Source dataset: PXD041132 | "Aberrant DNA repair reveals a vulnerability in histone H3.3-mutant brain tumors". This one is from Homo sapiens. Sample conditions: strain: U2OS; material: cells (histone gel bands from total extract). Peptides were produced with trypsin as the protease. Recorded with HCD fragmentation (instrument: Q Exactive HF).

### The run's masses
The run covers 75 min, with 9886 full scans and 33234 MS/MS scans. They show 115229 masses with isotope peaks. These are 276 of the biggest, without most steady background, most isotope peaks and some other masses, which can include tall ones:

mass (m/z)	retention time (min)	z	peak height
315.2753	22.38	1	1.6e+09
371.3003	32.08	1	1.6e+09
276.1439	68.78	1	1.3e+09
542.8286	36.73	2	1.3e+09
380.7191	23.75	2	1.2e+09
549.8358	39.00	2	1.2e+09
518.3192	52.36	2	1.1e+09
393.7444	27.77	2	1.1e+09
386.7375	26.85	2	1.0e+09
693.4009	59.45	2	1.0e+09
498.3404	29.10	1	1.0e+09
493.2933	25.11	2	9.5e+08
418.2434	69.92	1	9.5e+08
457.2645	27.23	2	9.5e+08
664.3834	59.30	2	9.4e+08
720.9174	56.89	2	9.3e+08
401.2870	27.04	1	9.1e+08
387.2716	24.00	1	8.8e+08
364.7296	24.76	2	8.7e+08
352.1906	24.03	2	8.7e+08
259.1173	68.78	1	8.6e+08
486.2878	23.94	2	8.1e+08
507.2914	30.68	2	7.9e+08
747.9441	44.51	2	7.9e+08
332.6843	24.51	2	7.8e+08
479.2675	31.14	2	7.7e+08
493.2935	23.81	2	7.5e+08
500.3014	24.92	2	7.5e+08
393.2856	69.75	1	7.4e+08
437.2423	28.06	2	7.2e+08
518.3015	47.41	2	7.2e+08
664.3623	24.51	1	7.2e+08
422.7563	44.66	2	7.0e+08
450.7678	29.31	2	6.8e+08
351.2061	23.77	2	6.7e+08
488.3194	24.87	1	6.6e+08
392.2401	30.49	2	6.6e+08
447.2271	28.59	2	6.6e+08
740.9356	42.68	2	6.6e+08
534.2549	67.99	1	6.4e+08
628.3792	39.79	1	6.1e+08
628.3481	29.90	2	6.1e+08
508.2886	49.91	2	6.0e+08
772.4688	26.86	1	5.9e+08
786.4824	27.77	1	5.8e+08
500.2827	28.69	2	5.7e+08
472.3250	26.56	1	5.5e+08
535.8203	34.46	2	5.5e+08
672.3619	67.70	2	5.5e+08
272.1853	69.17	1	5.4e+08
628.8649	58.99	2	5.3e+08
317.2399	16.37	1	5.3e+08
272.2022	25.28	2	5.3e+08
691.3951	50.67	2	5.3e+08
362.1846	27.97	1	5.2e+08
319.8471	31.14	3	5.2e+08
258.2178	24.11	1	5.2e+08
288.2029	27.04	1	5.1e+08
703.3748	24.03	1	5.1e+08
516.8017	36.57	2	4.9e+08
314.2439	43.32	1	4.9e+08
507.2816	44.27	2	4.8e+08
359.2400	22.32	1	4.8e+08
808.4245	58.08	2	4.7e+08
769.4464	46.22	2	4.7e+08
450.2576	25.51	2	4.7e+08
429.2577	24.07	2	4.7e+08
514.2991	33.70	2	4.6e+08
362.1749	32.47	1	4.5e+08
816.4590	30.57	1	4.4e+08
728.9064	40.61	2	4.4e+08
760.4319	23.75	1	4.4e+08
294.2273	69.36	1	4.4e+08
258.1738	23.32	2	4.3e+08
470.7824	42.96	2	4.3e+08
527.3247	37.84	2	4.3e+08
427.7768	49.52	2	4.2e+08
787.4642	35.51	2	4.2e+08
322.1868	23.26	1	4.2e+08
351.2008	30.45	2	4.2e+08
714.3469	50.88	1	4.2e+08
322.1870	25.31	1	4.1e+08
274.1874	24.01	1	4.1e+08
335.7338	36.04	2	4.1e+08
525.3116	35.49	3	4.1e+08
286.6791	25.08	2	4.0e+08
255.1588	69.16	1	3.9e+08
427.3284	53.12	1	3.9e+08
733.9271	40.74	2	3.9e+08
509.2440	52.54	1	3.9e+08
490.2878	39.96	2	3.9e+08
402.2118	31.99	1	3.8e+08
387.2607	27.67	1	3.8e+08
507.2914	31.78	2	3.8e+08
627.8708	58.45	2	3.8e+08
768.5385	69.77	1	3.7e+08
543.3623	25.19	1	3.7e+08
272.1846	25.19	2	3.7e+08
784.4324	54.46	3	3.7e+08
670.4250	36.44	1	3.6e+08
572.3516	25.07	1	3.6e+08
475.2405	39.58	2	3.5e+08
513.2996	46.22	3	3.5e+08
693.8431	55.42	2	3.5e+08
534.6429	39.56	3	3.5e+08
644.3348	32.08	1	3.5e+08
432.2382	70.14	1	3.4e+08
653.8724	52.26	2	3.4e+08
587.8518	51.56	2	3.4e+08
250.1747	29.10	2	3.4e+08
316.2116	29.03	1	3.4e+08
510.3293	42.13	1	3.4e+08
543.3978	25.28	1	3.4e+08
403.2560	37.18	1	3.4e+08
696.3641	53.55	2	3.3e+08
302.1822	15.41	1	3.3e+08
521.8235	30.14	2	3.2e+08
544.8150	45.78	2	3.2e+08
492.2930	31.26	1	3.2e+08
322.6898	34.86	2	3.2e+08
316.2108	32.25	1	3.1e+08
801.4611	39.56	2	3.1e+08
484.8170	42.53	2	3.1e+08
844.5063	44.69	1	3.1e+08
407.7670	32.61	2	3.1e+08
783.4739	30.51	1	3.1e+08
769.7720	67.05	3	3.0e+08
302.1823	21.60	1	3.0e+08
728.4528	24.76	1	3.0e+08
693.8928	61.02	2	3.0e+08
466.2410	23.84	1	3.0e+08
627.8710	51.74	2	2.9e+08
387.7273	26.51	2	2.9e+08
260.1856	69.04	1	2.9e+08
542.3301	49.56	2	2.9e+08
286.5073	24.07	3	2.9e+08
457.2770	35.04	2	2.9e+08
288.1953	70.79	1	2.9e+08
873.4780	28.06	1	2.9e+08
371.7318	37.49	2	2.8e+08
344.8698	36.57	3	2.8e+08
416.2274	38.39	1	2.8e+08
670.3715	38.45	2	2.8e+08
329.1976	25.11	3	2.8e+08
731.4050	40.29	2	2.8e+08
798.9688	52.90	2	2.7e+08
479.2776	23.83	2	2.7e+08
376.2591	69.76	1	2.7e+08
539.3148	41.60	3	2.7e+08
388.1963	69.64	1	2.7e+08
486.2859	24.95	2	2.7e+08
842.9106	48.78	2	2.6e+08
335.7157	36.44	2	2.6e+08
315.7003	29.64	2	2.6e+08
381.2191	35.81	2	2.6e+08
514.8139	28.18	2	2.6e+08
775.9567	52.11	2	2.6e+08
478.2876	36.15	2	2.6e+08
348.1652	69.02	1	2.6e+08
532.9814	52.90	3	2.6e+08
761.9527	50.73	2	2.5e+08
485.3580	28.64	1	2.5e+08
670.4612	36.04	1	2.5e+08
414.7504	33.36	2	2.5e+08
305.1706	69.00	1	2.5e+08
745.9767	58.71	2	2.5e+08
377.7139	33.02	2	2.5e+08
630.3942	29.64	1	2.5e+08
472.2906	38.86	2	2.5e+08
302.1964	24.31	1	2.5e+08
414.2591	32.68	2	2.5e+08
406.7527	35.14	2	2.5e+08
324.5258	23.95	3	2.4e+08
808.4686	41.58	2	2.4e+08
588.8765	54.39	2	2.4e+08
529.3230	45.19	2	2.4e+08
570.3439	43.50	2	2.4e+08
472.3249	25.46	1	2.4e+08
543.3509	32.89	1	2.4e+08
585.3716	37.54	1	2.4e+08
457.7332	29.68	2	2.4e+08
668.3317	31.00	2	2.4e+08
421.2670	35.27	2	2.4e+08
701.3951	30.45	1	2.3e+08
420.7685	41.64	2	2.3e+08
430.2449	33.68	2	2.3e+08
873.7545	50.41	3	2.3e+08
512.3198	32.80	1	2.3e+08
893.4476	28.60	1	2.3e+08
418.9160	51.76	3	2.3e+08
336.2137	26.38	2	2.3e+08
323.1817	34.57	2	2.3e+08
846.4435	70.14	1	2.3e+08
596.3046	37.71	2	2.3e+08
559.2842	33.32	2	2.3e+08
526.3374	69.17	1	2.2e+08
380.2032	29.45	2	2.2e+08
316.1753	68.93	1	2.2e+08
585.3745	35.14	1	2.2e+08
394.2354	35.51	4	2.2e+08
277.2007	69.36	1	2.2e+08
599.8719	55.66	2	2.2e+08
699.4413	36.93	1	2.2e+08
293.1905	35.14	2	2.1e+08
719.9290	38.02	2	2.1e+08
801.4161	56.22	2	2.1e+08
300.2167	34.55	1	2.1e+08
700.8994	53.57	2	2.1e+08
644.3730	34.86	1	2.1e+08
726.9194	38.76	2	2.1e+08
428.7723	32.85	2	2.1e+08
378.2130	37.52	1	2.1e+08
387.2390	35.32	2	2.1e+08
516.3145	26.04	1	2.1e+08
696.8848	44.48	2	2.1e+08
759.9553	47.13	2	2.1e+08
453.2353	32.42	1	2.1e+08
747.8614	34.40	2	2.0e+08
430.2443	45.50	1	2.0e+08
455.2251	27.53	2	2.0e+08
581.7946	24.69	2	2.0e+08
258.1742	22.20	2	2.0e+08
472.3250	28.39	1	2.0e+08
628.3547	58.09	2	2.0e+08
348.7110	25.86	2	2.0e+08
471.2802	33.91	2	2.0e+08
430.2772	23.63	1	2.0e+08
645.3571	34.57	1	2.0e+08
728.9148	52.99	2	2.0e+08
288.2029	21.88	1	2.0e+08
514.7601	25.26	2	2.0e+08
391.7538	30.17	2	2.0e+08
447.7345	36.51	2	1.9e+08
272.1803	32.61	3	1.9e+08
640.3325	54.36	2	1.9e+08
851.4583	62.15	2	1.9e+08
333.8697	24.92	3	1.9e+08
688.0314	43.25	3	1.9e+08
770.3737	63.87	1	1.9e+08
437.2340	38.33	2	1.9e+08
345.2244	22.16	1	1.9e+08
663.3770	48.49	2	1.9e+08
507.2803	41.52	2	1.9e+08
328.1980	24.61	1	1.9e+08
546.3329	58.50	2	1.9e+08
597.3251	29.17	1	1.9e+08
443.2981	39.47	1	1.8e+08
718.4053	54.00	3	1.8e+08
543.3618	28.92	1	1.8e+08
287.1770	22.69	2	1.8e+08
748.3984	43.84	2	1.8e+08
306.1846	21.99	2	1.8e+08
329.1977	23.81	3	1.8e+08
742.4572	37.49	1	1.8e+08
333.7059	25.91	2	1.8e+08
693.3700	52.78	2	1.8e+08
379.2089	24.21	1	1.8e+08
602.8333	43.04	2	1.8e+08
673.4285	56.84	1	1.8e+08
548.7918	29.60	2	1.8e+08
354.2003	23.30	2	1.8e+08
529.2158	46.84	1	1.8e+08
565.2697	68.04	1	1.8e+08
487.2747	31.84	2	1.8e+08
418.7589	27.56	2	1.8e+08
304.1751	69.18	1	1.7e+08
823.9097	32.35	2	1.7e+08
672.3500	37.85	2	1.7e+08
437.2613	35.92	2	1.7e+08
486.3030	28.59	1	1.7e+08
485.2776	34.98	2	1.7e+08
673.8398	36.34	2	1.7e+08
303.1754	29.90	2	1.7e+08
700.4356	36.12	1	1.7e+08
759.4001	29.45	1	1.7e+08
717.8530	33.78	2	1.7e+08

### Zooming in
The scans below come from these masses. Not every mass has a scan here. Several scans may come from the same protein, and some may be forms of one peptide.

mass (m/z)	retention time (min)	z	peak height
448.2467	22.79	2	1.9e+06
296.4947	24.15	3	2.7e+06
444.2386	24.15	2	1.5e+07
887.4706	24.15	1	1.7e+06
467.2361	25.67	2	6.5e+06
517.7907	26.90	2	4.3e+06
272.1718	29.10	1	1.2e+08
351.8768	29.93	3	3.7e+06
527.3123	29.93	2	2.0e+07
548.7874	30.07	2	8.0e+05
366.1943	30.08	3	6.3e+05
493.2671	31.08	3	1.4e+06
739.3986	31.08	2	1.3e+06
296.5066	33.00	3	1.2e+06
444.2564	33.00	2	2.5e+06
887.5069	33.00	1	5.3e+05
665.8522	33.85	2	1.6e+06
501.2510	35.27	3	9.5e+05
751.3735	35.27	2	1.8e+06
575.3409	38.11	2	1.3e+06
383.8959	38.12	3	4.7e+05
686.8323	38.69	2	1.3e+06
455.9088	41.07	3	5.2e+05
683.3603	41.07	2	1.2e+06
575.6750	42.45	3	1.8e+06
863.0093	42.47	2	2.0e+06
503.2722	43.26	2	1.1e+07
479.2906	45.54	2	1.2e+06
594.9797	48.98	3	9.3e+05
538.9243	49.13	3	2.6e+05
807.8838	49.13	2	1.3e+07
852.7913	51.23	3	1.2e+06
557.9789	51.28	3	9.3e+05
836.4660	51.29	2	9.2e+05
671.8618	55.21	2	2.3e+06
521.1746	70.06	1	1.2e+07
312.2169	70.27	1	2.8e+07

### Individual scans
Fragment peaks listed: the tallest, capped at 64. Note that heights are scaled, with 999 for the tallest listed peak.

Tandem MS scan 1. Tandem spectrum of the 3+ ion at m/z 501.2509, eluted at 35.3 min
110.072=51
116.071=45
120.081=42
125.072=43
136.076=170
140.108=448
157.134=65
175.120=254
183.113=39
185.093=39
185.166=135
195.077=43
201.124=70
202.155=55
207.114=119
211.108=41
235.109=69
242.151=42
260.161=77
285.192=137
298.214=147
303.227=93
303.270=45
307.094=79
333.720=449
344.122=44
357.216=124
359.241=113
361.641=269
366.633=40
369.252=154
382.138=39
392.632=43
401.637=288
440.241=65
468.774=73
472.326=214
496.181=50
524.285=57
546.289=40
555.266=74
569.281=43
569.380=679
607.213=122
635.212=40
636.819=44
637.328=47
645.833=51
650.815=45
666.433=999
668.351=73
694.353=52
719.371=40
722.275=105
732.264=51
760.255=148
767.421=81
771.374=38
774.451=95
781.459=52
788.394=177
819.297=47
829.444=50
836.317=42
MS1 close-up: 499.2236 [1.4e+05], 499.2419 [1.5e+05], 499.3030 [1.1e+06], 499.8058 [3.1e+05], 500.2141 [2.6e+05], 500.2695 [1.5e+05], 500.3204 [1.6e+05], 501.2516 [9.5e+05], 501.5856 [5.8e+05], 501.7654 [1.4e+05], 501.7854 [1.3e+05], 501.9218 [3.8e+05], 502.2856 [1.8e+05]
Peptide candidates: {"NPENHEDPPLK[+56.0262]R": "90%"}
Annotated peaks: 110.07 [immonium H], 175.12 [y1], 195.08 [b2-NH3], 285.19 [y4++], 298.21 [internal LK[+56.0262]], 333.72 [y5++], 359.24 [y2], 382.14 [internal HED], 472.33 [y3], 496.18 [internal NHED], 524.29 [y8++], 569.38 [y4], 636.82 [y10-H2O++], 645.83 [y10++], 666.43 [y5], 694.35 [y11++], 722.28 [internal PENHED], 781.46 [y6], 819.30 [b7-NH3], 836.32 [b7]

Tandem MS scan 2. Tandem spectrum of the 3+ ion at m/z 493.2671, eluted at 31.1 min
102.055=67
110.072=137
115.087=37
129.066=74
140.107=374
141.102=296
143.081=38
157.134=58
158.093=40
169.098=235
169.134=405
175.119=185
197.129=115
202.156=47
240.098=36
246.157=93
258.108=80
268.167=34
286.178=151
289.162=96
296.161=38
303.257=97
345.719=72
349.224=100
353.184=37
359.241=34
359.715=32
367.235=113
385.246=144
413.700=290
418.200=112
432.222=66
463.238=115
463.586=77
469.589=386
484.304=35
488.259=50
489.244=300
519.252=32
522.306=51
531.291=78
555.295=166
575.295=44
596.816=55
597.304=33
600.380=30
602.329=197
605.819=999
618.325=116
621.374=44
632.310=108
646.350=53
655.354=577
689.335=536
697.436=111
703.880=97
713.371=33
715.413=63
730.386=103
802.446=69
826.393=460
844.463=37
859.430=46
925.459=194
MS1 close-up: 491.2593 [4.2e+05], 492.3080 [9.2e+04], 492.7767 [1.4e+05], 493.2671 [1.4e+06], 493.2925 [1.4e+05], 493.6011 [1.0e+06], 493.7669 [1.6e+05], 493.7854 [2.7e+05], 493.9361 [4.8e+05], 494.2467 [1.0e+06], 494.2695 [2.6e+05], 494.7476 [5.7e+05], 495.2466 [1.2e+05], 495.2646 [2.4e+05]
Peptide candidates: {"APVTK[+56.0262]VHGGSGGAQR": "90%"}
Annotated peaks: 110.07 [immonium H], 129.07 [internal GA], 141.10 [a2], 158.09 [y1-NH3], 169.10 [b2], 169.13 [internal PV-CO], 175.12 [y1], 197.13 [internal PV], 268.17 [b3], 286.18 [internal TK[+56.0262]], 367.24 [internal VTK[+56.0262]-H2O], 385.25 [internal VTK[+56.0262]], 413.70 [y9++], 463.24 [y10++], 469.59 [y14+++], 488.26 [y5], 522.31 [internal TK[+56.0262]VH], 555.30 [y11++], 575.30 [y6], 596.82 [y12-H2O++], 597.30 [y12-NH3++], 605.82 [y12++], 632.31 [y7], 646.35 [y13-H2O++], 655.35 [y13++], 689.34 [y8], 703.88 [y14++], 826.39 [y9], 925.46 [y10]

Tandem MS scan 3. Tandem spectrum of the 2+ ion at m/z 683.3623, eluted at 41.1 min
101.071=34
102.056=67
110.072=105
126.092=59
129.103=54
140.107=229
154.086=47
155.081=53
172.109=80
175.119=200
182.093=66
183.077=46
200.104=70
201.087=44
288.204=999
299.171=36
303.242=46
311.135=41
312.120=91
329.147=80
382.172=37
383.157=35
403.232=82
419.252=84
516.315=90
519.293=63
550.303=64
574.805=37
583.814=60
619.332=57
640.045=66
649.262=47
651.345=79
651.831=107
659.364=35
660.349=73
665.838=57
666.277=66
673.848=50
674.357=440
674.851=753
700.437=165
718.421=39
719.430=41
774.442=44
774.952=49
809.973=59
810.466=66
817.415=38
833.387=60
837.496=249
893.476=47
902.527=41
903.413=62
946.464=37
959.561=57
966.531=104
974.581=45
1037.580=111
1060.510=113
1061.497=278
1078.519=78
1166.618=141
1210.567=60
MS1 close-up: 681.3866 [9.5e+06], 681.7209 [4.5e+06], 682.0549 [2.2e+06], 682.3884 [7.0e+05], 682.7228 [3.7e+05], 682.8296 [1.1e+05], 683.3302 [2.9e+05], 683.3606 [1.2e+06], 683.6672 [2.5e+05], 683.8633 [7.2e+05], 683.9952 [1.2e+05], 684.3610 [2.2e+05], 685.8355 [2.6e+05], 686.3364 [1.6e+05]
Peptide candidates: {"QAEAEHK[+56.0262]IDLR": "90%"}
Annotated peaks: 101.07 [a1], 102.06 [immonium E], 110.07 [immonium H], 172.11 [a2], 175.12 [y1], 182.09 [b2-H2O], 183.08 [b2-NH3], 200.10 [b2], 201.09 [internal AE], 288.20 [y2], 311.14 [b3-H2O], 312.12 [b3-NH3], 329.15 [b3], 382.17 [b4-H2O], 383.16 [b4-NH3], 403.23 [y3], 419.25 [y6++], 516.32 [y4], 519.29 [y8++], 550.30 [internal HK[+56.0262]ID], 574.81 [y9-H2O++], 583.81 [y9++], 619.33 [y10++], 649.26 [b6-NH3], 674.36 [precursor-H2O++], 674.85 [precursor-NH3++], 700.44 [y5], 833.39 [b7-NH3], 837.50 [y6], 946.46 [b8-NH3], 966.53 [y7], 1037.58 [y8], 1060.51 [b9-H2O], 1061.50 [b9-NH3], 1078.52 [b9], 1166.62 [y9]

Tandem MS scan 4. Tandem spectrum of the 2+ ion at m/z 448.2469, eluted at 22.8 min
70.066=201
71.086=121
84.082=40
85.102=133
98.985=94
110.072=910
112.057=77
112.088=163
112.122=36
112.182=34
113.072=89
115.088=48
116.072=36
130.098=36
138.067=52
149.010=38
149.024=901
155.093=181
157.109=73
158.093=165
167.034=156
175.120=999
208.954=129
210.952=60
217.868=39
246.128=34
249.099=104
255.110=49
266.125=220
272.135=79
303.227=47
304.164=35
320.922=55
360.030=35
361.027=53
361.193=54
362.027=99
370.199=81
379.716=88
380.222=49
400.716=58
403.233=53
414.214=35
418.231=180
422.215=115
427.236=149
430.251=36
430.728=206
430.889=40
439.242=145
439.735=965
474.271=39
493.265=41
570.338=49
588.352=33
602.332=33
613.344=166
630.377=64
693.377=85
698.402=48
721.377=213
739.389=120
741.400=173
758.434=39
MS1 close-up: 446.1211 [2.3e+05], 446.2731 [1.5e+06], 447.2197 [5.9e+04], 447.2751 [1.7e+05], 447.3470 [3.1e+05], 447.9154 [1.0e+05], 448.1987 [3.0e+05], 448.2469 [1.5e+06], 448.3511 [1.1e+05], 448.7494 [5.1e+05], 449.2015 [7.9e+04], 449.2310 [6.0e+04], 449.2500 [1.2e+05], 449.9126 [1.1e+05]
Peptide candidates: {"HQARVER": "98%"}
Annotated peaks: 110.07 [immonium H], 112.09 [immonium R-NH3], 157.11 [y1-H2O], 158.09 [y1-NH3], 175.12 [y1], 249.10 [b2-NH3], 266.13 [b2], 304.16 [y2], 361.19 [b6++], 379.72 [y6++], 403.23 [y3], 439.24 [precursor-H2O++], 439.74 [precursor-NH3++], 493.27 [b4], 613.34 [y5-NH3], 630.38 [y5], 721.38 [b6], 741.40 [y6-NH3], 758.43 [y6]

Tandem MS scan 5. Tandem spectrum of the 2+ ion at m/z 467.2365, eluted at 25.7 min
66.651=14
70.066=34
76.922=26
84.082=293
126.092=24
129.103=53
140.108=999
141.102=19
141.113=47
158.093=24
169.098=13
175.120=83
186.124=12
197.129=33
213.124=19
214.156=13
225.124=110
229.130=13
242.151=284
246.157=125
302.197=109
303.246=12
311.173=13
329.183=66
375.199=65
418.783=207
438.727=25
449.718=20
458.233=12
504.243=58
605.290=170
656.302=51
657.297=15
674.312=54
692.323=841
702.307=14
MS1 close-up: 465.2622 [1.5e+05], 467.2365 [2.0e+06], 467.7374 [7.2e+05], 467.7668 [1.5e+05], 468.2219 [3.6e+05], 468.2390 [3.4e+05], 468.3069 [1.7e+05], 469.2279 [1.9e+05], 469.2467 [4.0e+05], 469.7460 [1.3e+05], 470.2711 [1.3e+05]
Peptide candidates: {"GK[+56.0262]STEEAR": "90%"}
Annotated peaks: 158.09 [y1-NH3], 175.12 [y1], 214.16 [a2], 225.12 [b2-NH3], 229.13 [y2-NH3], 242.15 [b2], 246.16 [y2], 311.17 [b3-H2O], 329.18 [b3], 375.20 [y3], 438.73 [y7++], 458.23 [precursor-H2O++], 504.24 [y4], 605.29 [y5], 674.31 [y6-H2O], 692.32 [y6]

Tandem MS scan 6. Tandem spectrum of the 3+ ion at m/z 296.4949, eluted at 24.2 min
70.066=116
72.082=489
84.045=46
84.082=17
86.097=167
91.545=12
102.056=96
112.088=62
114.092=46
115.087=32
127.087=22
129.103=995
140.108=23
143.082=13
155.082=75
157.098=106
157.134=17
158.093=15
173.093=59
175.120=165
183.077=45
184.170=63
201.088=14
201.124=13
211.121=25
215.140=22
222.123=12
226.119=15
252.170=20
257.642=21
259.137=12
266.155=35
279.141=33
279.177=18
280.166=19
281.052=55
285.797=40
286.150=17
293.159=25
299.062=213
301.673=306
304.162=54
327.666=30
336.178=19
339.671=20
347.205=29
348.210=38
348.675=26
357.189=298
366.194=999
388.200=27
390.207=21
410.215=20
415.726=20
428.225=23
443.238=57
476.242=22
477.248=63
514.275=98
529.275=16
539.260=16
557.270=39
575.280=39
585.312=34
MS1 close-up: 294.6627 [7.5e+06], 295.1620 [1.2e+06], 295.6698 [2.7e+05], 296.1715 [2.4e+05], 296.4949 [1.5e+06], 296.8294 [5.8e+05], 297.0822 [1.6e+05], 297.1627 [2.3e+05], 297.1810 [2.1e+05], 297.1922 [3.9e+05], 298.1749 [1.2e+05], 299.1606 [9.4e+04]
Peptide candidates: {"GVEAARER": "99%"}
Annotated peaks: 72.08 [immonium V], 84.05 [immonium E-H2O], 102.06 [immonium E], 112.09 [immonium R-NH3], 115.09 [internal AA-CO], 129.10 [a2], 143.08 [internal AA], 157.10 [b2], 158.09 [y1-NH3], 173.09 [internal EA-CO], 175.12 [y1], 183.08 [internal EA-H2O], 201.09 [internal EA], 222.12 [y3-NH3++], 257.64 [y4-NH3++], 266.16 [y4++], 286.15 [y2-H2O], 293.16 [y5-NH3++], 301.67 [y5++], 304.16 [y2], 357.19 [internal ARE], 366.19 [y6++], 415.73 [y7++], 428.23 [internal EAAR], 443.24 [y3-NH3], 514.28 [y4-NH3], 585.31 [y5-NH3]

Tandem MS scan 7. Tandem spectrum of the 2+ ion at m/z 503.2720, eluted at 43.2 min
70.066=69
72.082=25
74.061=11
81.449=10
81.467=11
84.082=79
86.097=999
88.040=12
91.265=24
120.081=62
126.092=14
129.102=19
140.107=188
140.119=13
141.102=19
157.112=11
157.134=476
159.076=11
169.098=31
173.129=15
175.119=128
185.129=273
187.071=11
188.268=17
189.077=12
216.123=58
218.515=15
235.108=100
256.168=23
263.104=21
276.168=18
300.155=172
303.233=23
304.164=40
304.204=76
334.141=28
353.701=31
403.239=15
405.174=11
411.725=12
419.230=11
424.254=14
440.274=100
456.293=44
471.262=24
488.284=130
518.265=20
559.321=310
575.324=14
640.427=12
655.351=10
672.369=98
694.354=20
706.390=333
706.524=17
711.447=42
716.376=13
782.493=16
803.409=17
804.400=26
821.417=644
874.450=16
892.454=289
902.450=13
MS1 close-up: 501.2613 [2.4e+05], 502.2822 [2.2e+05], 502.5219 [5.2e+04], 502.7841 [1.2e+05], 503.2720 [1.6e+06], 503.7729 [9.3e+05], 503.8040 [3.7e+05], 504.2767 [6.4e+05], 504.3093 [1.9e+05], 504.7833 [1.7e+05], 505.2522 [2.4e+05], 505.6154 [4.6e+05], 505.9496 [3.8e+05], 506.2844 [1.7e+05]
Peptide candidates: {"LADFAK[+56.0262]ER": "90%"}
Annotated peaks: 86.10 [immonium L/I], 88.04 [immonium D], 120.08 [immonium F], 157.13 [a2], 159.08 [internal AD-CO], 175.12 [y1], 185.13 [b2], 187.07 [internal AD], 235.11 [internal DF-CO], 256.17 [internal AK[+56.0262]], 263.10 [internal DF], 300.16 [b3], 304.16 [y2], 334.14 [internal ADF], 353.70 [y5++], 471.26 [y3-NH3], 488.28 [y3], 518.27 [b5], 559.32 [y4], 706.39 [y5], 803.41 [y6-H2O], 821.42 [y6], 874.45 [y7-H2O], 892.45 [y7]

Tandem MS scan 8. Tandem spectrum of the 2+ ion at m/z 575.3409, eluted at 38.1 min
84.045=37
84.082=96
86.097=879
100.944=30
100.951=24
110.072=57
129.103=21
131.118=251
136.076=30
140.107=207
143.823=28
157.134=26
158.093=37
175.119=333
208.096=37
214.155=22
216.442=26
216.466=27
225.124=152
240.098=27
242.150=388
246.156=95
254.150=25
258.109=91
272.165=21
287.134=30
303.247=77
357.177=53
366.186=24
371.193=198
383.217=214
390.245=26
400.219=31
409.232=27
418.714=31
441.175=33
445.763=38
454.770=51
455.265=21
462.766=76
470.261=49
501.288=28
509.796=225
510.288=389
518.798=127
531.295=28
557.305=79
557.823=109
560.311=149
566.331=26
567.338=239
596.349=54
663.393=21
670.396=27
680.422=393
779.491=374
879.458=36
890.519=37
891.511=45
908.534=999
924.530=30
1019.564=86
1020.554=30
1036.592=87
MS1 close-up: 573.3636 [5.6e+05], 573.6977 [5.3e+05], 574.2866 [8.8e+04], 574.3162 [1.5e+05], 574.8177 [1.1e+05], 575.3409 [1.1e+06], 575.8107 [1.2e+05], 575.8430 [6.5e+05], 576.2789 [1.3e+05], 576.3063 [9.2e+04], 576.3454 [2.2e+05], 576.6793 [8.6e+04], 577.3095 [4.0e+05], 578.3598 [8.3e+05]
Peptide candidates: {"IQEVLK[+56.0262]HAR": "90%"}
Annotated peaks: 84.05 [immonium E-H2O], 86.10 [immonium L/I], 110.07 [immonium H], 158.09 [y1-NH3], 175.12 [y1], 214.16 [a2], 225.12 [b2-NH3], 240.10 [internal QE-H2O], 242.15 [b2], 246.16 [y2], 258.11 [internal QE], 357.18 [internal QEV], 366.19 [y3-NH3], 371.19 [b3], 383.22 [y3], 390.25 [y6++], 445.76 [y7-H2O++], 454.77 [y7++], 470.26 [b4], 509.80 [y8-H2O++], 510.29 [y8-NH3++], 518.80 [y8++], 566.33 [precursor-H2O++], 567.34 [y4], 663.39 [y5-NH3], 680.42 [y5], 779.49 [y6], 890.52 [y7-H2O], 891.51 [y7-NH3], 908.53 [y7], 1019.56 [y8-NH3], 1036.59 [y8]

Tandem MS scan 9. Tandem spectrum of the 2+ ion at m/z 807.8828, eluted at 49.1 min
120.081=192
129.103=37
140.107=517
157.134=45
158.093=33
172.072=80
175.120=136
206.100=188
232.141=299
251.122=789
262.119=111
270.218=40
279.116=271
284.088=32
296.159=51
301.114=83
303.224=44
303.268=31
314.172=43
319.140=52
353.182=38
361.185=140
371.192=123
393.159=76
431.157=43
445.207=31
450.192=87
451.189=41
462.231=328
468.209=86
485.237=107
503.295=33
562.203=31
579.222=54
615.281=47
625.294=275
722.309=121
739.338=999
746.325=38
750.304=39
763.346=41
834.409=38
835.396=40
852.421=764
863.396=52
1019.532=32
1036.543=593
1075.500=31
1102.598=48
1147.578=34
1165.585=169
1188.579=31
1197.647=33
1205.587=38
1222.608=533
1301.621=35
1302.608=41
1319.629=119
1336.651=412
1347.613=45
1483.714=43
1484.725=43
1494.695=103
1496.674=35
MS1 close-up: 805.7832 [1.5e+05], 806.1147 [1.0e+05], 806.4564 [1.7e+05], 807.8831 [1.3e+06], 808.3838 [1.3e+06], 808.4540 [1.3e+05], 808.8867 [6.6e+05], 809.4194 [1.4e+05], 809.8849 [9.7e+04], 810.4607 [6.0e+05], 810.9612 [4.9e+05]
Peptide candidates: {"MFNGEK[+56.0262]INYTEGR": "90%"}
Annotated peaks: 120.08 [immonium F], 158.09 [y1-NH3], 172.07 [internal NG], 175.12 [y1], 232.14 [y2], 251.12 [a2], 262.12 [internal FN], 279.12 [b2], 296.16 [internal EK[+56.0262]-H2O], 301.11 [internal NGE], 314.17 [internal EK[+56.0262]], 319.14 [internal FNG], 353.18 [internal GEK[+56.0262]-H2O], 361.19 [y3], 371.19 [internal GEK[+56.0262]], 393.16 [b3], 445.21 [y4-NH3], 462.23 [y4], 485.24 [internal NGEK[+56.0262]], 562.20 [b5-NH3], 579.22 [b5], 625.29 [y5], 722.31 [y6-NH3], 739.34 [y6], 746.33 [b6-NH3], 763.35 [b6], 834.41 [y7-H2O], 835.40 [y7-NH3], 852.42 [y7], 1036.54 [y8], 1147.58 [y9-H2O], 1165.59 [y9], 1205.59 [y10-NH3], 1222.61 [y10], 1319.63 [y11-NH3], 1336.65 [y11], 1483.71 [y12], 1484.73 [y12 13C]

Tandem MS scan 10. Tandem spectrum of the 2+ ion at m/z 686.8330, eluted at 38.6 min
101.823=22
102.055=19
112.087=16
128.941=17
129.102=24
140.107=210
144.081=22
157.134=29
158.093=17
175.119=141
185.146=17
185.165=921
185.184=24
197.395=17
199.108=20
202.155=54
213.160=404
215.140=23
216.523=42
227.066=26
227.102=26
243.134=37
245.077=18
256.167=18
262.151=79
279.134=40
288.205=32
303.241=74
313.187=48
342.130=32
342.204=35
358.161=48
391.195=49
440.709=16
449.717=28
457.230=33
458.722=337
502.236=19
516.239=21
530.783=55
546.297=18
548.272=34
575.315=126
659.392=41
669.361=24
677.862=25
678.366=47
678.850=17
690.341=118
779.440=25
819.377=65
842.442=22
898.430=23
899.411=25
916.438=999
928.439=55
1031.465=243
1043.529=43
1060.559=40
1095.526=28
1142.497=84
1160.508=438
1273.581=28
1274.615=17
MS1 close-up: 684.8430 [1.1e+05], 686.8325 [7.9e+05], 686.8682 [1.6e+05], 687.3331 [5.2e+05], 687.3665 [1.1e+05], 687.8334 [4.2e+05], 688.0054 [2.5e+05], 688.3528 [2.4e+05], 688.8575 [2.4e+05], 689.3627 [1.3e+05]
Peptide candidates: {"VIEDPEDK[+56.0262]ESR": "90%"}
Annotated peaks: 102.06 [immonium E], 112.09 [immonium R-NH3], 158.09 [y1-NH3], 175.12 [y1], 185.17 [a2], 199.11 [internal PE-CO], 213.16 [b2], 215.14 [internal IE-CO], 227.07 [internal ED-H2O], 227.10 [internal PE], 243.13 [internal IE], 245.08 [internal ED], 262.15 [y2], 342.13 [internal EDP], 342.20 [b3], 358.16 [internal IED], 391.20 [y3], 449.72 [y7-H2O++], 457.23 [b4], 458.72 [y7++], 516.24 [y8++], 575.32 [y4], 690.34 [y5], 898.43 [y7-H2O], 899.41 [y7-NH3], 916.44 [y7], 1031.47 [y8], 1142.50 [y9-H2O], 1160.51 [y9], 1273.58 [y10]

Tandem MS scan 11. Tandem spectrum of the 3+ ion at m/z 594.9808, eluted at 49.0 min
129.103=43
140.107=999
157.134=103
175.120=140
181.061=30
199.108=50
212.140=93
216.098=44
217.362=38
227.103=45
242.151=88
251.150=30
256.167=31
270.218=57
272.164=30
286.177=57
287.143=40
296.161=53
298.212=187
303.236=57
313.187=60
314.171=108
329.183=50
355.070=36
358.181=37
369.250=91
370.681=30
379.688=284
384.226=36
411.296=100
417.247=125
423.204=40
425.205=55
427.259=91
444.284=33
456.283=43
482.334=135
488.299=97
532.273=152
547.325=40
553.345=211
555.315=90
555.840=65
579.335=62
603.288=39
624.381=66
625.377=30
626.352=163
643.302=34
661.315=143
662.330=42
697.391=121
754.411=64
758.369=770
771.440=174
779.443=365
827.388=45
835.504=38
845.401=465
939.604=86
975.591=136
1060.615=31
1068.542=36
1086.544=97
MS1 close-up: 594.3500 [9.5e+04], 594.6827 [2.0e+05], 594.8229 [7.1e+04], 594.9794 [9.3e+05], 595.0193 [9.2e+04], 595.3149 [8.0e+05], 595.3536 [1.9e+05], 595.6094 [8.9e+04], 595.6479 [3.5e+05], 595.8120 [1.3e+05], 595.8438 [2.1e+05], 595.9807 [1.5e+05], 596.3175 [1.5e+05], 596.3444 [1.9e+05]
Peptide candidates: {"K[+56.0262]ELQAAGK[+56.0262]SPEDLER": "55%", "[+56.0262]-KELQAAGK[+56.0262]SPEDLER": "25%", "other": "20%"}
Annotated peaks (best match): 157.13 [a1], 175.12 [y1], 199.11 [internal PE-CO], 227.10 [internal PE], 242.15 [internal LQ], 286.18 [a2], 296.16 [b2-H2O], 313.19 [internal LQA], 314.17 [b2], 329.18 [internal GK[+56.0262]S], 370.68 [y6-H2O++], 379.69 [y6++], 384.23 [internal LQAA], 417.25 [y3], 423.20 [y7++], 427.26 [b3], 532.27 [y4], 555.32 [b4], 626.35 [b5], 643.30 [y5-H2O], 661.32 [y5], 697.39 [b6], 754.41 [b7], 758.37 [y6], 827.39 [y7-H2O], 845.40 [y7], 1068.54 [y9-H2O], 1086.54 [y9]

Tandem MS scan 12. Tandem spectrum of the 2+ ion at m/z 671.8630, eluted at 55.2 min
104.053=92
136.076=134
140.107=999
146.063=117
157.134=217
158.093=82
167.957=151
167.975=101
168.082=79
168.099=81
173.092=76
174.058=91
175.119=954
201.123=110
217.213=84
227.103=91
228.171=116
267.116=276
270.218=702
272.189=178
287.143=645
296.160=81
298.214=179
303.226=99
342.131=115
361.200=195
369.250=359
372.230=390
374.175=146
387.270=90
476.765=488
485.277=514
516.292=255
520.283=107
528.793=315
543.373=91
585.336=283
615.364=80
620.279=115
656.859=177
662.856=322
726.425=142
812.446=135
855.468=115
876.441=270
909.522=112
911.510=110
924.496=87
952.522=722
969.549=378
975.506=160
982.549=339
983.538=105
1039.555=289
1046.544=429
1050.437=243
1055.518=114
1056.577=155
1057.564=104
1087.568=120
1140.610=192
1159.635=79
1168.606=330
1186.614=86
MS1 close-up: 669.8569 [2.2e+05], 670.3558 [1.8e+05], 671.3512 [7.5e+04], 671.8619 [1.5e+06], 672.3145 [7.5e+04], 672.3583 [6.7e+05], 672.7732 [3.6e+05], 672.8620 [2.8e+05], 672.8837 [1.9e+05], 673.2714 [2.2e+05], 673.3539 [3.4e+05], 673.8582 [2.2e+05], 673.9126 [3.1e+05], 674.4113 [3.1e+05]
Peptide candidates: {"[+42.0106]-MLSPEAERVLR": "99%"}
Annotated peaks: 104.05 [immonium M], 146.06 [a1], 158.09 [y1-NH3], 174.06 [b1], 175.12 [y1], 201.12 [internal LS], 227.10 [internal PE], 287.14 [b2], 372.23 [y6++], 374.18 [b3], 387.27 [y3], 476.77 [y8-NH3++], 485.28 [y8++], 520.28 [y9-NH3++], 528.79 [y9++], 543.37 [y4], 585.34 [y10++], 662.86 [precursor-H2O++], 726.43 [y6-NH3], 855.47 [y7-NH3], 952.52 [y8-NH3], 969.55 [y8], 1039.56 [y9-NH3], 1055.52 [b9], 1056.58 [y9], 1140.61 [a10], 1168.61 [b10]

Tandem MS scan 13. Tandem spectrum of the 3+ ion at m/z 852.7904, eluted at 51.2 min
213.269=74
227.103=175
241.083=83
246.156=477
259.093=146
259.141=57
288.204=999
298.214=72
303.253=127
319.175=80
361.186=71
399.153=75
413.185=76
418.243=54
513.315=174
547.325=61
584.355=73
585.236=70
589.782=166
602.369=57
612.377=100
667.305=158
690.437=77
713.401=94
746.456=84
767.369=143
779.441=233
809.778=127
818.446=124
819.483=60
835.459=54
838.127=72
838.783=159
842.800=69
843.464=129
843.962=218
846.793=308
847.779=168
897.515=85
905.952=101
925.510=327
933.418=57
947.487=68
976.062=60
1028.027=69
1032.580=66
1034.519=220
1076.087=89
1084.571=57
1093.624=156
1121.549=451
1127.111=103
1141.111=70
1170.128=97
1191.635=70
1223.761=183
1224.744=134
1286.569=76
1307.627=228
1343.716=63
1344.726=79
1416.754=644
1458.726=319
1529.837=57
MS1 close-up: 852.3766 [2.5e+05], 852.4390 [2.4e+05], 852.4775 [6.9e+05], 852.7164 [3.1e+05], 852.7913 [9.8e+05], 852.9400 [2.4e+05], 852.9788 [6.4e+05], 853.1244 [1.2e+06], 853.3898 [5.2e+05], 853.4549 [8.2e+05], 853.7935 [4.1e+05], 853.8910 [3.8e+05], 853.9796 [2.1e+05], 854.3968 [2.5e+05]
Peptide candidates: {"EASTSNSSRQERPPVK[+56.0262]PFILTR": "35%", "other": "65%"}
Annotated peaks: 259.14 [y2-NH3], 612.38 [y10++], 667.31 [b12++], 690.44 [y11++], 746.46 [y6], 809.78 [y21+++], 846.79 [precursor-H2O+++], 905.95 [b16++], 1028.03 [b18++], 1032.58 [y17-NH3++], 1076.09 [y18-NH3++], 1084.57 [b19++], 1141.11 [b20++], 1170.13 [y20-NH3++], 1191.64 [b21++], 1223.76 [y10]

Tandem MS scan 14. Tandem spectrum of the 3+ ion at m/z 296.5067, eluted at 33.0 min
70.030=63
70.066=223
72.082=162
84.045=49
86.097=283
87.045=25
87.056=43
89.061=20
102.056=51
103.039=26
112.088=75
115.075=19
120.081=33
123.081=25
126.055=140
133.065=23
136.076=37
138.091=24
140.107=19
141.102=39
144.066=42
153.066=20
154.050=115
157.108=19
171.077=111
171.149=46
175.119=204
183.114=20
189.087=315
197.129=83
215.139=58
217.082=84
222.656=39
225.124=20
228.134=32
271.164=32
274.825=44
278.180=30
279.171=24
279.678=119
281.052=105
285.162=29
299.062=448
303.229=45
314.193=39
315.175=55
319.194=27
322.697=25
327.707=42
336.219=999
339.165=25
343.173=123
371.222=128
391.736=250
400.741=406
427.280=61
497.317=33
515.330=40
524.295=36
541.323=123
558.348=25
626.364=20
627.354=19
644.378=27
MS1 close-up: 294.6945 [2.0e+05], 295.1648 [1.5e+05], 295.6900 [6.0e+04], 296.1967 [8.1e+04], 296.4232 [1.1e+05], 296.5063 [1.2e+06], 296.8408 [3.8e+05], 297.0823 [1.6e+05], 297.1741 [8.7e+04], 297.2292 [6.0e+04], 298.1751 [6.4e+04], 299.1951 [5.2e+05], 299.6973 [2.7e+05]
Peptide candidates: {"SELNLRR": "99%"}
Annotated peaks: 84.05 [immonium E-H2O], 86.10 [immonium L/I], 87.06 [immonium N], 102.06 [immonium E], 112.09 [immonium R-NH3], 157.11 [y1-H2O], 175.12 [y1], 189.09 [a2], 217.08 [b2], 222.66 [y3++], 228.13 [internal LN], 271.16 [y4-NH3++], 279.68 [y4++], 314.19 [y2-NH3], 327.71 [y5-NH3++], 336.22 [y5++], 391.74 [y6-H2O++], 400.74 [y6++], 427.28 [y3-NH3], 497.32 [internal LNLR], 541.32 [y4-NH3], 558.35 [y4]

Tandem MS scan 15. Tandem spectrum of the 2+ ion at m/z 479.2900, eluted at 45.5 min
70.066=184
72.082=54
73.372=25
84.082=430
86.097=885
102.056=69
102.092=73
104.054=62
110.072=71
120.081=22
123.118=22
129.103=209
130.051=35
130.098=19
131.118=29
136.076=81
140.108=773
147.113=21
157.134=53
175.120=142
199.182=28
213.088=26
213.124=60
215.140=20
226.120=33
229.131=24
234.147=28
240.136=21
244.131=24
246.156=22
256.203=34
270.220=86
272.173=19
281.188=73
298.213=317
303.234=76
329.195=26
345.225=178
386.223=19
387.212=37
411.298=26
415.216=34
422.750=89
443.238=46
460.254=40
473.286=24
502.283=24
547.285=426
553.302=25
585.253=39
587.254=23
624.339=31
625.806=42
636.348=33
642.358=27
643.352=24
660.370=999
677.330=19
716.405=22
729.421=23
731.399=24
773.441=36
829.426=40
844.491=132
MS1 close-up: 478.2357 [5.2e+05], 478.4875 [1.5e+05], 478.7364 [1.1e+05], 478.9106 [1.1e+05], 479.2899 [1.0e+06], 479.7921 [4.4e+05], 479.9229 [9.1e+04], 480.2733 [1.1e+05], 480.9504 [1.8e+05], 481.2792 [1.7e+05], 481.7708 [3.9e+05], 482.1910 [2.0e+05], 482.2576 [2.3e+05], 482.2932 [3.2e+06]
Peptide candidates: {"LK[+56.0262]LSDVAR": "90%"}
Annotated peaks: 72.08 [immonium V], 86.10 [immonium L/I], 175.12 [y1], 229.13 [y2-NH3], 246.16 [y2], 270.22 [a2], 281.19 [b2-NH3], 298.21 [b2], 345.23 [y3], 411.30 [b3], 422.75 [y7++], 460.25 [y4], 547.29 [y5], 642.36 [y6-H2O], 660.37 [y6], 844.49 [y7]

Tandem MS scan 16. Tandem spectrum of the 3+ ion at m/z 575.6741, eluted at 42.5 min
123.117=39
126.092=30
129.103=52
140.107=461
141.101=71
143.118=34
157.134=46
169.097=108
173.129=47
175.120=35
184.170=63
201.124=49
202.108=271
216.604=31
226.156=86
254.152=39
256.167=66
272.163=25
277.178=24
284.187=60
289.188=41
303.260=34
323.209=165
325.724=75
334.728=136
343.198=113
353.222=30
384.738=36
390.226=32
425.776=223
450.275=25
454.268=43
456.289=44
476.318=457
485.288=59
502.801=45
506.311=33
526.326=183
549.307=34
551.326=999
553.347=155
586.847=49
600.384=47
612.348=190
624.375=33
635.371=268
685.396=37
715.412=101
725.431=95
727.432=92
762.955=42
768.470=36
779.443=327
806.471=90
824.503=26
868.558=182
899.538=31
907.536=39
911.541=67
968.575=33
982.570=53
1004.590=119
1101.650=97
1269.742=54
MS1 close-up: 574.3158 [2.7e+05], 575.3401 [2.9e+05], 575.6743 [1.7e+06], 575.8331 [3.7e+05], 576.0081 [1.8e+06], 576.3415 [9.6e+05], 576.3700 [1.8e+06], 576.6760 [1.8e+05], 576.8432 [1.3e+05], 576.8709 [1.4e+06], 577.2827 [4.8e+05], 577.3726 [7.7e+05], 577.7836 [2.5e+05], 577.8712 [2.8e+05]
Peptide candidates: {"LSAK[+56.0262]PAPPKPEPK[+56.0262]PR": "90%"}
Annotated peaks: 141.10 [internal PA-CO], 169.10 [internal PA], 173.13 [a2], 175.12 [y1], 201.12 [b2], 226.16 [internal PK], 254.15 [b3-H2O], 256.17 [internal AK[+56.0262]], 272.16 [b3], 277.18 [y4++], 323.21 [internal PPK], 343.20 [internal SAK[+56.0262]], 353.22 [internal AK[+56.0262]P], 390.23 [y6++], 450.28 [internal K[+56.0262]PAP], 454.27 [y7++], 456.29 [b4], 485.29 [y12+++], 502.80 [y8++], 549.31 [internal PPKPE], 551.33 [y9++], 553.35 [y4], 586.85 [b11++], 624.38 [b6], 635.37 [b12++], 727.43 [b13++], 762.96 [y13++], 779.44 [y6], 806.47 [y14++], 907.54 [y7], 1004.59 [y8], 1101.65 [y9], 1269.74 [b12]

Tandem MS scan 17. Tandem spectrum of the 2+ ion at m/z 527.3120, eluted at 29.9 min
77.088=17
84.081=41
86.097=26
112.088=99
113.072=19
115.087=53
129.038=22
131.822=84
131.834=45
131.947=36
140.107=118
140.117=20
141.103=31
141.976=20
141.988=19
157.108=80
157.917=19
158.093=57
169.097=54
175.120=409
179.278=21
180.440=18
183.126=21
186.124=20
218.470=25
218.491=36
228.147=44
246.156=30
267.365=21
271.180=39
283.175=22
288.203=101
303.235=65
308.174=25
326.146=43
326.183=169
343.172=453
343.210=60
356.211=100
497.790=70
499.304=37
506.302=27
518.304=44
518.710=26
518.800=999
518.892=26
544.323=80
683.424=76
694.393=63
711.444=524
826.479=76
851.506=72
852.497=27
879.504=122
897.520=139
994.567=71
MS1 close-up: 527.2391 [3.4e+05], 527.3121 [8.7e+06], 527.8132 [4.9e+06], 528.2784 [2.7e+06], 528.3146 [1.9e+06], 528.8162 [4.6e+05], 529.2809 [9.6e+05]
Peptide candidates: {"RADK[+56.0262]K[+56.0262]PAR": "90%"}
Annotated peaks: 112.09 [immonium R-NH3], 141.10 [internal PA-CO], 157.11 [y1-H2O], 158.09 [y1-NH3], 169.10 [internal PA], 175.12 [y1], 228.15 [b2], 246.16 [y2], 326.15 [b3-NH3], 326.18 [y3-NH3], 343.17 [b3], 343.21 [y3], 356.21 [b5++], 518.30 [precursor-H2O++], 518.80 [precursor-NH3++], 694.39 [b5-NH3], 711.44 [y5], 826.48 [y6], 851.51 [a7], 879.50 [b7], 897.52 [y7]

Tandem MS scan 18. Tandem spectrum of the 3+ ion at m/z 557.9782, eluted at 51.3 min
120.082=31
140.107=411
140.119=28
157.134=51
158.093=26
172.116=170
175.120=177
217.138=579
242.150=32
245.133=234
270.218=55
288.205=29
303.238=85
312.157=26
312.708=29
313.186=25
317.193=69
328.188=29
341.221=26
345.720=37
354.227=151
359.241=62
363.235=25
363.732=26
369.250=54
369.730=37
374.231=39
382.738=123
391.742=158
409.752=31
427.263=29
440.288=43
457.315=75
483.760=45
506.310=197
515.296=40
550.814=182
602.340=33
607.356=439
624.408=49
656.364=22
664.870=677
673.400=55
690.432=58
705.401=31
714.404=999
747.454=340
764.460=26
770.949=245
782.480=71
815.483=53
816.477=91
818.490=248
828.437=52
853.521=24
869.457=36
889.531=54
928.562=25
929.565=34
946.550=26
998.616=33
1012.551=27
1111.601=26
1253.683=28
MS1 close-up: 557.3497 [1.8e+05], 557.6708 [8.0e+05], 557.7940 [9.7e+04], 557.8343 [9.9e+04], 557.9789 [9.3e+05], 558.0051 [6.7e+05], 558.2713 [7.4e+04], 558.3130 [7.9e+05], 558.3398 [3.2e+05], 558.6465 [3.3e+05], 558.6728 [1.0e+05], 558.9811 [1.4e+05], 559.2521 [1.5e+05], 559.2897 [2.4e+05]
Peptide candidates: {"MLVDLAK[+56.0262]SRGVEAAR": "90%"}
Annotated peaks: 158.09 [y1-NH3], 175.12 [y1], 217.14 [a2], 245.13 [b2], 317.19 [y3], 328.19 [internal LVD], 369.25 [internal LAK[+56.0262]], 515.30 [y9++], 550.81 [y10++], 607.36 [y11++], 664.87 [y12++], 705.40 [y13-H2O++], 714.40 [y13++], 770.95 [y14++], 828.44 [y8-NH3], 1012.55 [y9-NH3]

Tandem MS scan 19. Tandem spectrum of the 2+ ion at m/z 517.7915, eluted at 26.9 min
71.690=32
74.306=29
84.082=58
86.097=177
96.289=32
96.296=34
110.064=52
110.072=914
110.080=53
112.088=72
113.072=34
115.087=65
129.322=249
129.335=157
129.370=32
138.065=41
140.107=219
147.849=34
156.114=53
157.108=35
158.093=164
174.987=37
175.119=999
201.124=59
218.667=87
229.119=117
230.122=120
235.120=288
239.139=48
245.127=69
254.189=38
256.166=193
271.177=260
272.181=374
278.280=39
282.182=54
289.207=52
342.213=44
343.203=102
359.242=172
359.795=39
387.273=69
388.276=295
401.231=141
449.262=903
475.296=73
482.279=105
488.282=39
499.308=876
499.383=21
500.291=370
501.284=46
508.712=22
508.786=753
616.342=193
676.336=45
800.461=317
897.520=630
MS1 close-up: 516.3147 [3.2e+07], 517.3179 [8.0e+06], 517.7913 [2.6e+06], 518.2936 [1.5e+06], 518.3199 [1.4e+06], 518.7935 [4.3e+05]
Peptide candidates: {"HPK[+56.0262]QEK[+56.0262]R": "90%"}
Annotated peaks: 110.07 [immonium H], 112.09 [immonium R-NH3], 157.11 [y1-H2O], 158.09 [y1-NH3], 175.12 [y1], 235.12 [b2], 254.19 [internal PK[+56.0262]-CO], 282.18 [internal PK[+56.0262]], 342.21 [y2-NH3], 359.24 [y2], 401.23 [b3-H2O], 449.26 [y6++], 488.28 [y3], 508.79 [precursor-H2O++], 616.34 [y4], 676.34 [b5], 800.46 [y5], 897.52 [y6]

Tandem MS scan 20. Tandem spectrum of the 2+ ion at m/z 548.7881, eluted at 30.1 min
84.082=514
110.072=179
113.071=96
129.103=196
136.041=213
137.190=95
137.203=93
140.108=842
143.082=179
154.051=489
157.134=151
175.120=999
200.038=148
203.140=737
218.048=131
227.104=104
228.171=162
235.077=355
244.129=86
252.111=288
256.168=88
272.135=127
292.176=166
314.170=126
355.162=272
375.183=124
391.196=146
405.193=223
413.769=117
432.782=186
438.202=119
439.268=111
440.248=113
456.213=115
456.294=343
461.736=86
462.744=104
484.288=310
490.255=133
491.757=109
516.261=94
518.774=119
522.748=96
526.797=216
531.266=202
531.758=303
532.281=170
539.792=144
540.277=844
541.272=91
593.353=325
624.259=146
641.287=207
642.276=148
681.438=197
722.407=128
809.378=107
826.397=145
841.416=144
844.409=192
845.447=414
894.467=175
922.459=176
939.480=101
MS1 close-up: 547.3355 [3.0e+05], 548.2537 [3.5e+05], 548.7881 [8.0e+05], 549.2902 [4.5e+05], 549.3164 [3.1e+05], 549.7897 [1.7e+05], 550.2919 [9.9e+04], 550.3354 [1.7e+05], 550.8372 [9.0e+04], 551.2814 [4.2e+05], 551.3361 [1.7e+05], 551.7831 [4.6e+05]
Peptide candidates: {"SMREHPALR": "95%"}
Annotated peaks: 110.07 [immonium H], 175.12 [y1], 375.18 [b3], 405.19 [b7++], 439.27 [y4-NH3], 456.29 [y4], 461.74 [b8++], 539.79 [precursor-H2O++], 540.28 [precursor-NH3++], 593.35 [y5], 624.26 [b5-NH3], 641.29 [b5], 722.41 [y6], 809.38 [b7], 894.47 [a8], 922.46 [b8]

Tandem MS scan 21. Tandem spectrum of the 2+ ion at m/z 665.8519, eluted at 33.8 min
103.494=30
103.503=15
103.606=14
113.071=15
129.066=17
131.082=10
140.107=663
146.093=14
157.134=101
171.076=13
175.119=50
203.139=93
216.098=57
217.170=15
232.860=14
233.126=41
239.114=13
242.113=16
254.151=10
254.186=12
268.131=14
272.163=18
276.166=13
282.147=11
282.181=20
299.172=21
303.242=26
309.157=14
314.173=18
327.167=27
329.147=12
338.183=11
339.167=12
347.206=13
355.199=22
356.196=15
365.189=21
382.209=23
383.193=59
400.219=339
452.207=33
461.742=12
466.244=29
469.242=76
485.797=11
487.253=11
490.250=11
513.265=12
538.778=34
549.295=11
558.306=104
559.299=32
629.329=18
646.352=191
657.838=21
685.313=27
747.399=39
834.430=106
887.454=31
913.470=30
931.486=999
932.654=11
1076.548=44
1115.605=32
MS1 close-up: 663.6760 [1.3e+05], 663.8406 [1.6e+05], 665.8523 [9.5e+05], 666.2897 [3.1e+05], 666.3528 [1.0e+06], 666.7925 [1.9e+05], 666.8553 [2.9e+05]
Peptide candidates: {"TNK[+56.0262]PSTPTTATR": "90%"}
Annotated peaks: 175.12 [y1], 216.10 [b2], 254.19 [internal K[+56.0262]P-CO], 276.17 [y2], 282.18 [internal K[+56.0262]P], 299.17 [internal NK[+56.0262]], 347.21 [y3], 382.21 [b3-H2O], 383.19 [b3-NH3], 400.22 [b3], 466.24 [y9++], 549.30 [y5], 558.31 [y10++], 629.33 [y6-NH3], 646.35 [y6], 747.40 [y7], 834.43 [y8], 913.47 [y9-H2O], 931.49 [y9], 1115.61 [y10]

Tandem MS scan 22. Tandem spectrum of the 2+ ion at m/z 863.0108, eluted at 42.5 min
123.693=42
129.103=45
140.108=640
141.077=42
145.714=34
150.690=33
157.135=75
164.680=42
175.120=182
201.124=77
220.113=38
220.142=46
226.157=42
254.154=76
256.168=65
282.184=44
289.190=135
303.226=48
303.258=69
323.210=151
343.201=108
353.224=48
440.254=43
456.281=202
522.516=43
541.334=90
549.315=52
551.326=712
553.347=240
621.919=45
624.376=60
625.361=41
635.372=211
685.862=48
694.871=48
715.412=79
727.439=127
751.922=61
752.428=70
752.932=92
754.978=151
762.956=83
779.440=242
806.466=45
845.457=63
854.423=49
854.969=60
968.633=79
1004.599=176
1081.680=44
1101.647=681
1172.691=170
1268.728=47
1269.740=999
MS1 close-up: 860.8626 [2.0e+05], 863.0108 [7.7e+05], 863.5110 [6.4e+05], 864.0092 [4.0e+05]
Same neutral mass as scan 16, at another charge and at about the same time. Recurring here: scan 16's y1, y4, y6, y8, y9, y9++, y13++ and y14++.
Peptide candidates: {"LSAK[+56.0262]PAPPKPEPK[+56.0262]PR": "90%"}
Annotated peaks: 175.12 [y1], 201.12 [b2], 226.16 [internal PK], 254.15 [b3-H2O], 256.17 [internal AK[+56.0262]], 282.18 [internal K[+56.0262]P], 323.21 [internal PPK], 343.20 [internal SAK[+56.0262]], 440.25 [internal SAK[+56.0262]P], 456.28 [b4], 551.33 [y9++], 553.35 [y4], 624.38 [b6], 635.37 [b12++], 727.44 [y12++], 762.96 [y13++], 779.44 [y6], 806.47 [y14++], 1004.60 [y8], 1101.65 [y9], 1172.69 [y10], 1269.74 [b12]

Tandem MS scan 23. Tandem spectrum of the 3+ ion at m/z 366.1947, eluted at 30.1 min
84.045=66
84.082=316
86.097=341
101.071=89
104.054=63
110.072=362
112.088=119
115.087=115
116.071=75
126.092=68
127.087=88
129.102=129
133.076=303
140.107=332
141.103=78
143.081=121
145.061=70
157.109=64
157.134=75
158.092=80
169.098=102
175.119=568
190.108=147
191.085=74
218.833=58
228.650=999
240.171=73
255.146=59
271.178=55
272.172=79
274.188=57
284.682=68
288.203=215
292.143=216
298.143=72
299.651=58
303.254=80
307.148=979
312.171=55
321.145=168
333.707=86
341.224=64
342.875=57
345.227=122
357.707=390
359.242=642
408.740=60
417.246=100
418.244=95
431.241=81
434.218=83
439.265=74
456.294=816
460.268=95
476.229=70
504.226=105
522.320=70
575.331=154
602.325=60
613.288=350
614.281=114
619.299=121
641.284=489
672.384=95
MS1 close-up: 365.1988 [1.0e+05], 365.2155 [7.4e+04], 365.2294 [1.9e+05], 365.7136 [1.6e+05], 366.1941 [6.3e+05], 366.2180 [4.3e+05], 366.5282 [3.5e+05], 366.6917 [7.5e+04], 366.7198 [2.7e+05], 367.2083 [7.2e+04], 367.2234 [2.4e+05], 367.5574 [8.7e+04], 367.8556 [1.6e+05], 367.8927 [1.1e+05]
Same neutral mass as scan 20, at another charge and at about the same time. Shared peaks include that scan's b5, y1 and y4.
Peptide candidates: {"SMREHPALR": "99%"}
Annotated peaks: 84.05 [immonium E-H2O], 86.10 [immonium L/I], 104.05 [immonium M], 110.07 [immonium H], 112.09 [immonium R-NH3], 141.10 [internal PA-CO], 157.11 [y1-H2O], 158.09 [y1-NH3], 169.10 [internal PA], 175.12 [y1], 191.09 [a2], 228.65 [y4++], 271.18 [y2-NH3], 288.20 [y2], 321.15 [b5++], 359.24 [y3], 431.24 [y7-NH3++], 439.27 [y4-NH3], 456.29 [y4], 476.23 [a4], 504.23 [b4], 613.29 [a5], 641.28 [b5]

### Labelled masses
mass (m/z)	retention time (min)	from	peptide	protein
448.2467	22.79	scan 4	HQARVER	CDC37
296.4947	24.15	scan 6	GVEAARER	GPI
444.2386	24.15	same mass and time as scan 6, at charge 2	GVEAARER	GPI
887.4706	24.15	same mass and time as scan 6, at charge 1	GVEAARER	GPI
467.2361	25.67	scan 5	GK[+56.0262]STEEAR	GPI
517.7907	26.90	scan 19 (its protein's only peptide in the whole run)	HPK[+56.0262]QEK[+56.0262]R	SLC16A1 (rests on one peptide)
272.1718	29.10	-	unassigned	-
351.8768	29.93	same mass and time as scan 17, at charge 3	RADK[+56.0262]K[+56.0262]PAR	H1-10
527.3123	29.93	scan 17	RADK[+56.0262]K[+56.0262]PAR	H1-10
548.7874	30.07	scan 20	SMREHPALR	COMTD1
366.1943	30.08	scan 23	SMREHPALR	COMTD1
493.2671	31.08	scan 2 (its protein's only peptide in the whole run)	APVTK[+56.0262]VHGGSGGAQR	PDLIM3 (rests on one peptide)
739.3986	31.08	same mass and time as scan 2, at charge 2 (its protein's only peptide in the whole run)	APVTK[+56.0262]VHGGSGGAQR	PDLIM3 (rests on one peptide)
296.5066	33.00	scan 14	SELNLRR	GPI
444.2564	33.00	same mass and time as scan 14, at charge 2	SELNLRR	GPI
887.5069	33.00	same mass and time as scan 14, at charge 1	SELNLRR	GPI
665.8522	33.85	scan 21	TNK[+56.0262]PSTPTTATR	SPAST
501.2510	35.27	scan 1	NPENHEDPPLK[+56.0262]R	TRMT5
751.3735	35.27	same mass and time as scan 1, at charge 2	NPENHEDPPLK[+56.0262]R	TRMT5
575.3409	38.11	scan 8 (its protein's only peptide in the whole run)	IQEVLK[+56.0262]HAR	MRPL20 (rests on one peptide)
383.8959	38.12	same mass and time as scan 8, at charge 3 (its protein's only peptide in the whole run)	IQEVLK[+56.0262]HAR	MRPL20 (rests on one peptide)
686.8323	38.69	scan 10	VIEDPEDK[+56.0262]ESR	TRMT5
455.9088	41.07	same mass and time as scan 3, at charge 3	QAEAEHK[+56.0262]IDLR	COMTD1
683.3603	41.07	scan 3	QAEAEHK[+56.0262]IDLR	COMTD1
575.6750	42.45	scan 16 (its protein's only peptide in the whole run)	LSAK[+56.0262]PAPPKPEPK[+56.0262]PR	HMGN3 (rests on one peptide)
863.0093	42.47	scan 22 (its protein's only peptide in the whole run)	LSAK[+56.0262]PAPPKPEPK[+56.0262]PR	HMGN3 (rests on one peptide)
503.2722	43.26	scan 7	LADFAK[+56.0262]ER	ADSL
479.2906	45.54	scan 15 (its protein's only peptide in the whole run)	LK[+56.0262]LSDVAR	MED11 (rests on one peptide)
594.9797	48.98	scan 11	K[+56.0262]ELQAAGK[+56.0262]SPEDLER (uncertain)	GPI, if the peptide is right
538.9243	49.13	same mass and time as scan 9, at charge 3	MFNGEK[+56.0262]INYTEGR	GPI
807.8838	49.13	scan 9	MFNGEK[+56.0262]INYTEGR	GPI
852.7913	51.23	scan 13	EASTSNSSRQERPPVK[+56.0262]PFILTR (only a guess)	IGBP1, if the peptide is right
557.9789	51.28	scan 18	MLVDLAK[+56.0262]SRGVEAAR	GPI
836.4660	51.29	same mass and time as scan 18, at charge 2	MLVDLAK[+56.0262]SRGVEAAR	GPI
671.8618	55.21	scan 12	[+42.0106]-MLSPEAERVLR	PDRG1
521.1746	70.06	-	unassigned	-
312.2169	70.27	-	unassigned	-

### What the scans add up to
- Scans 1 and 10: 2 peptides of tRNA (guanine(37)-N(1))-methyltransferase (TRMT5, Q32P41). These scans cover residues 126-136 and 480-491 of its 509 residues.
- Scans 3, 20 and 23: 2 peptides of Catechol O-methyltransferase domain-containing protein 1 (COMTD1, Q86VU5). These scans cover residues 62-70 and 149-159 of its 262 residues.
- Scans 5, 6, 9, 14 and 18: 5 peptides of Glucose-6-phosphate isomerase (GPI, P06744). These scans cover residues 22-28, 67-96 and 439-446 of its 558 residues. Scan 11 may belong here too.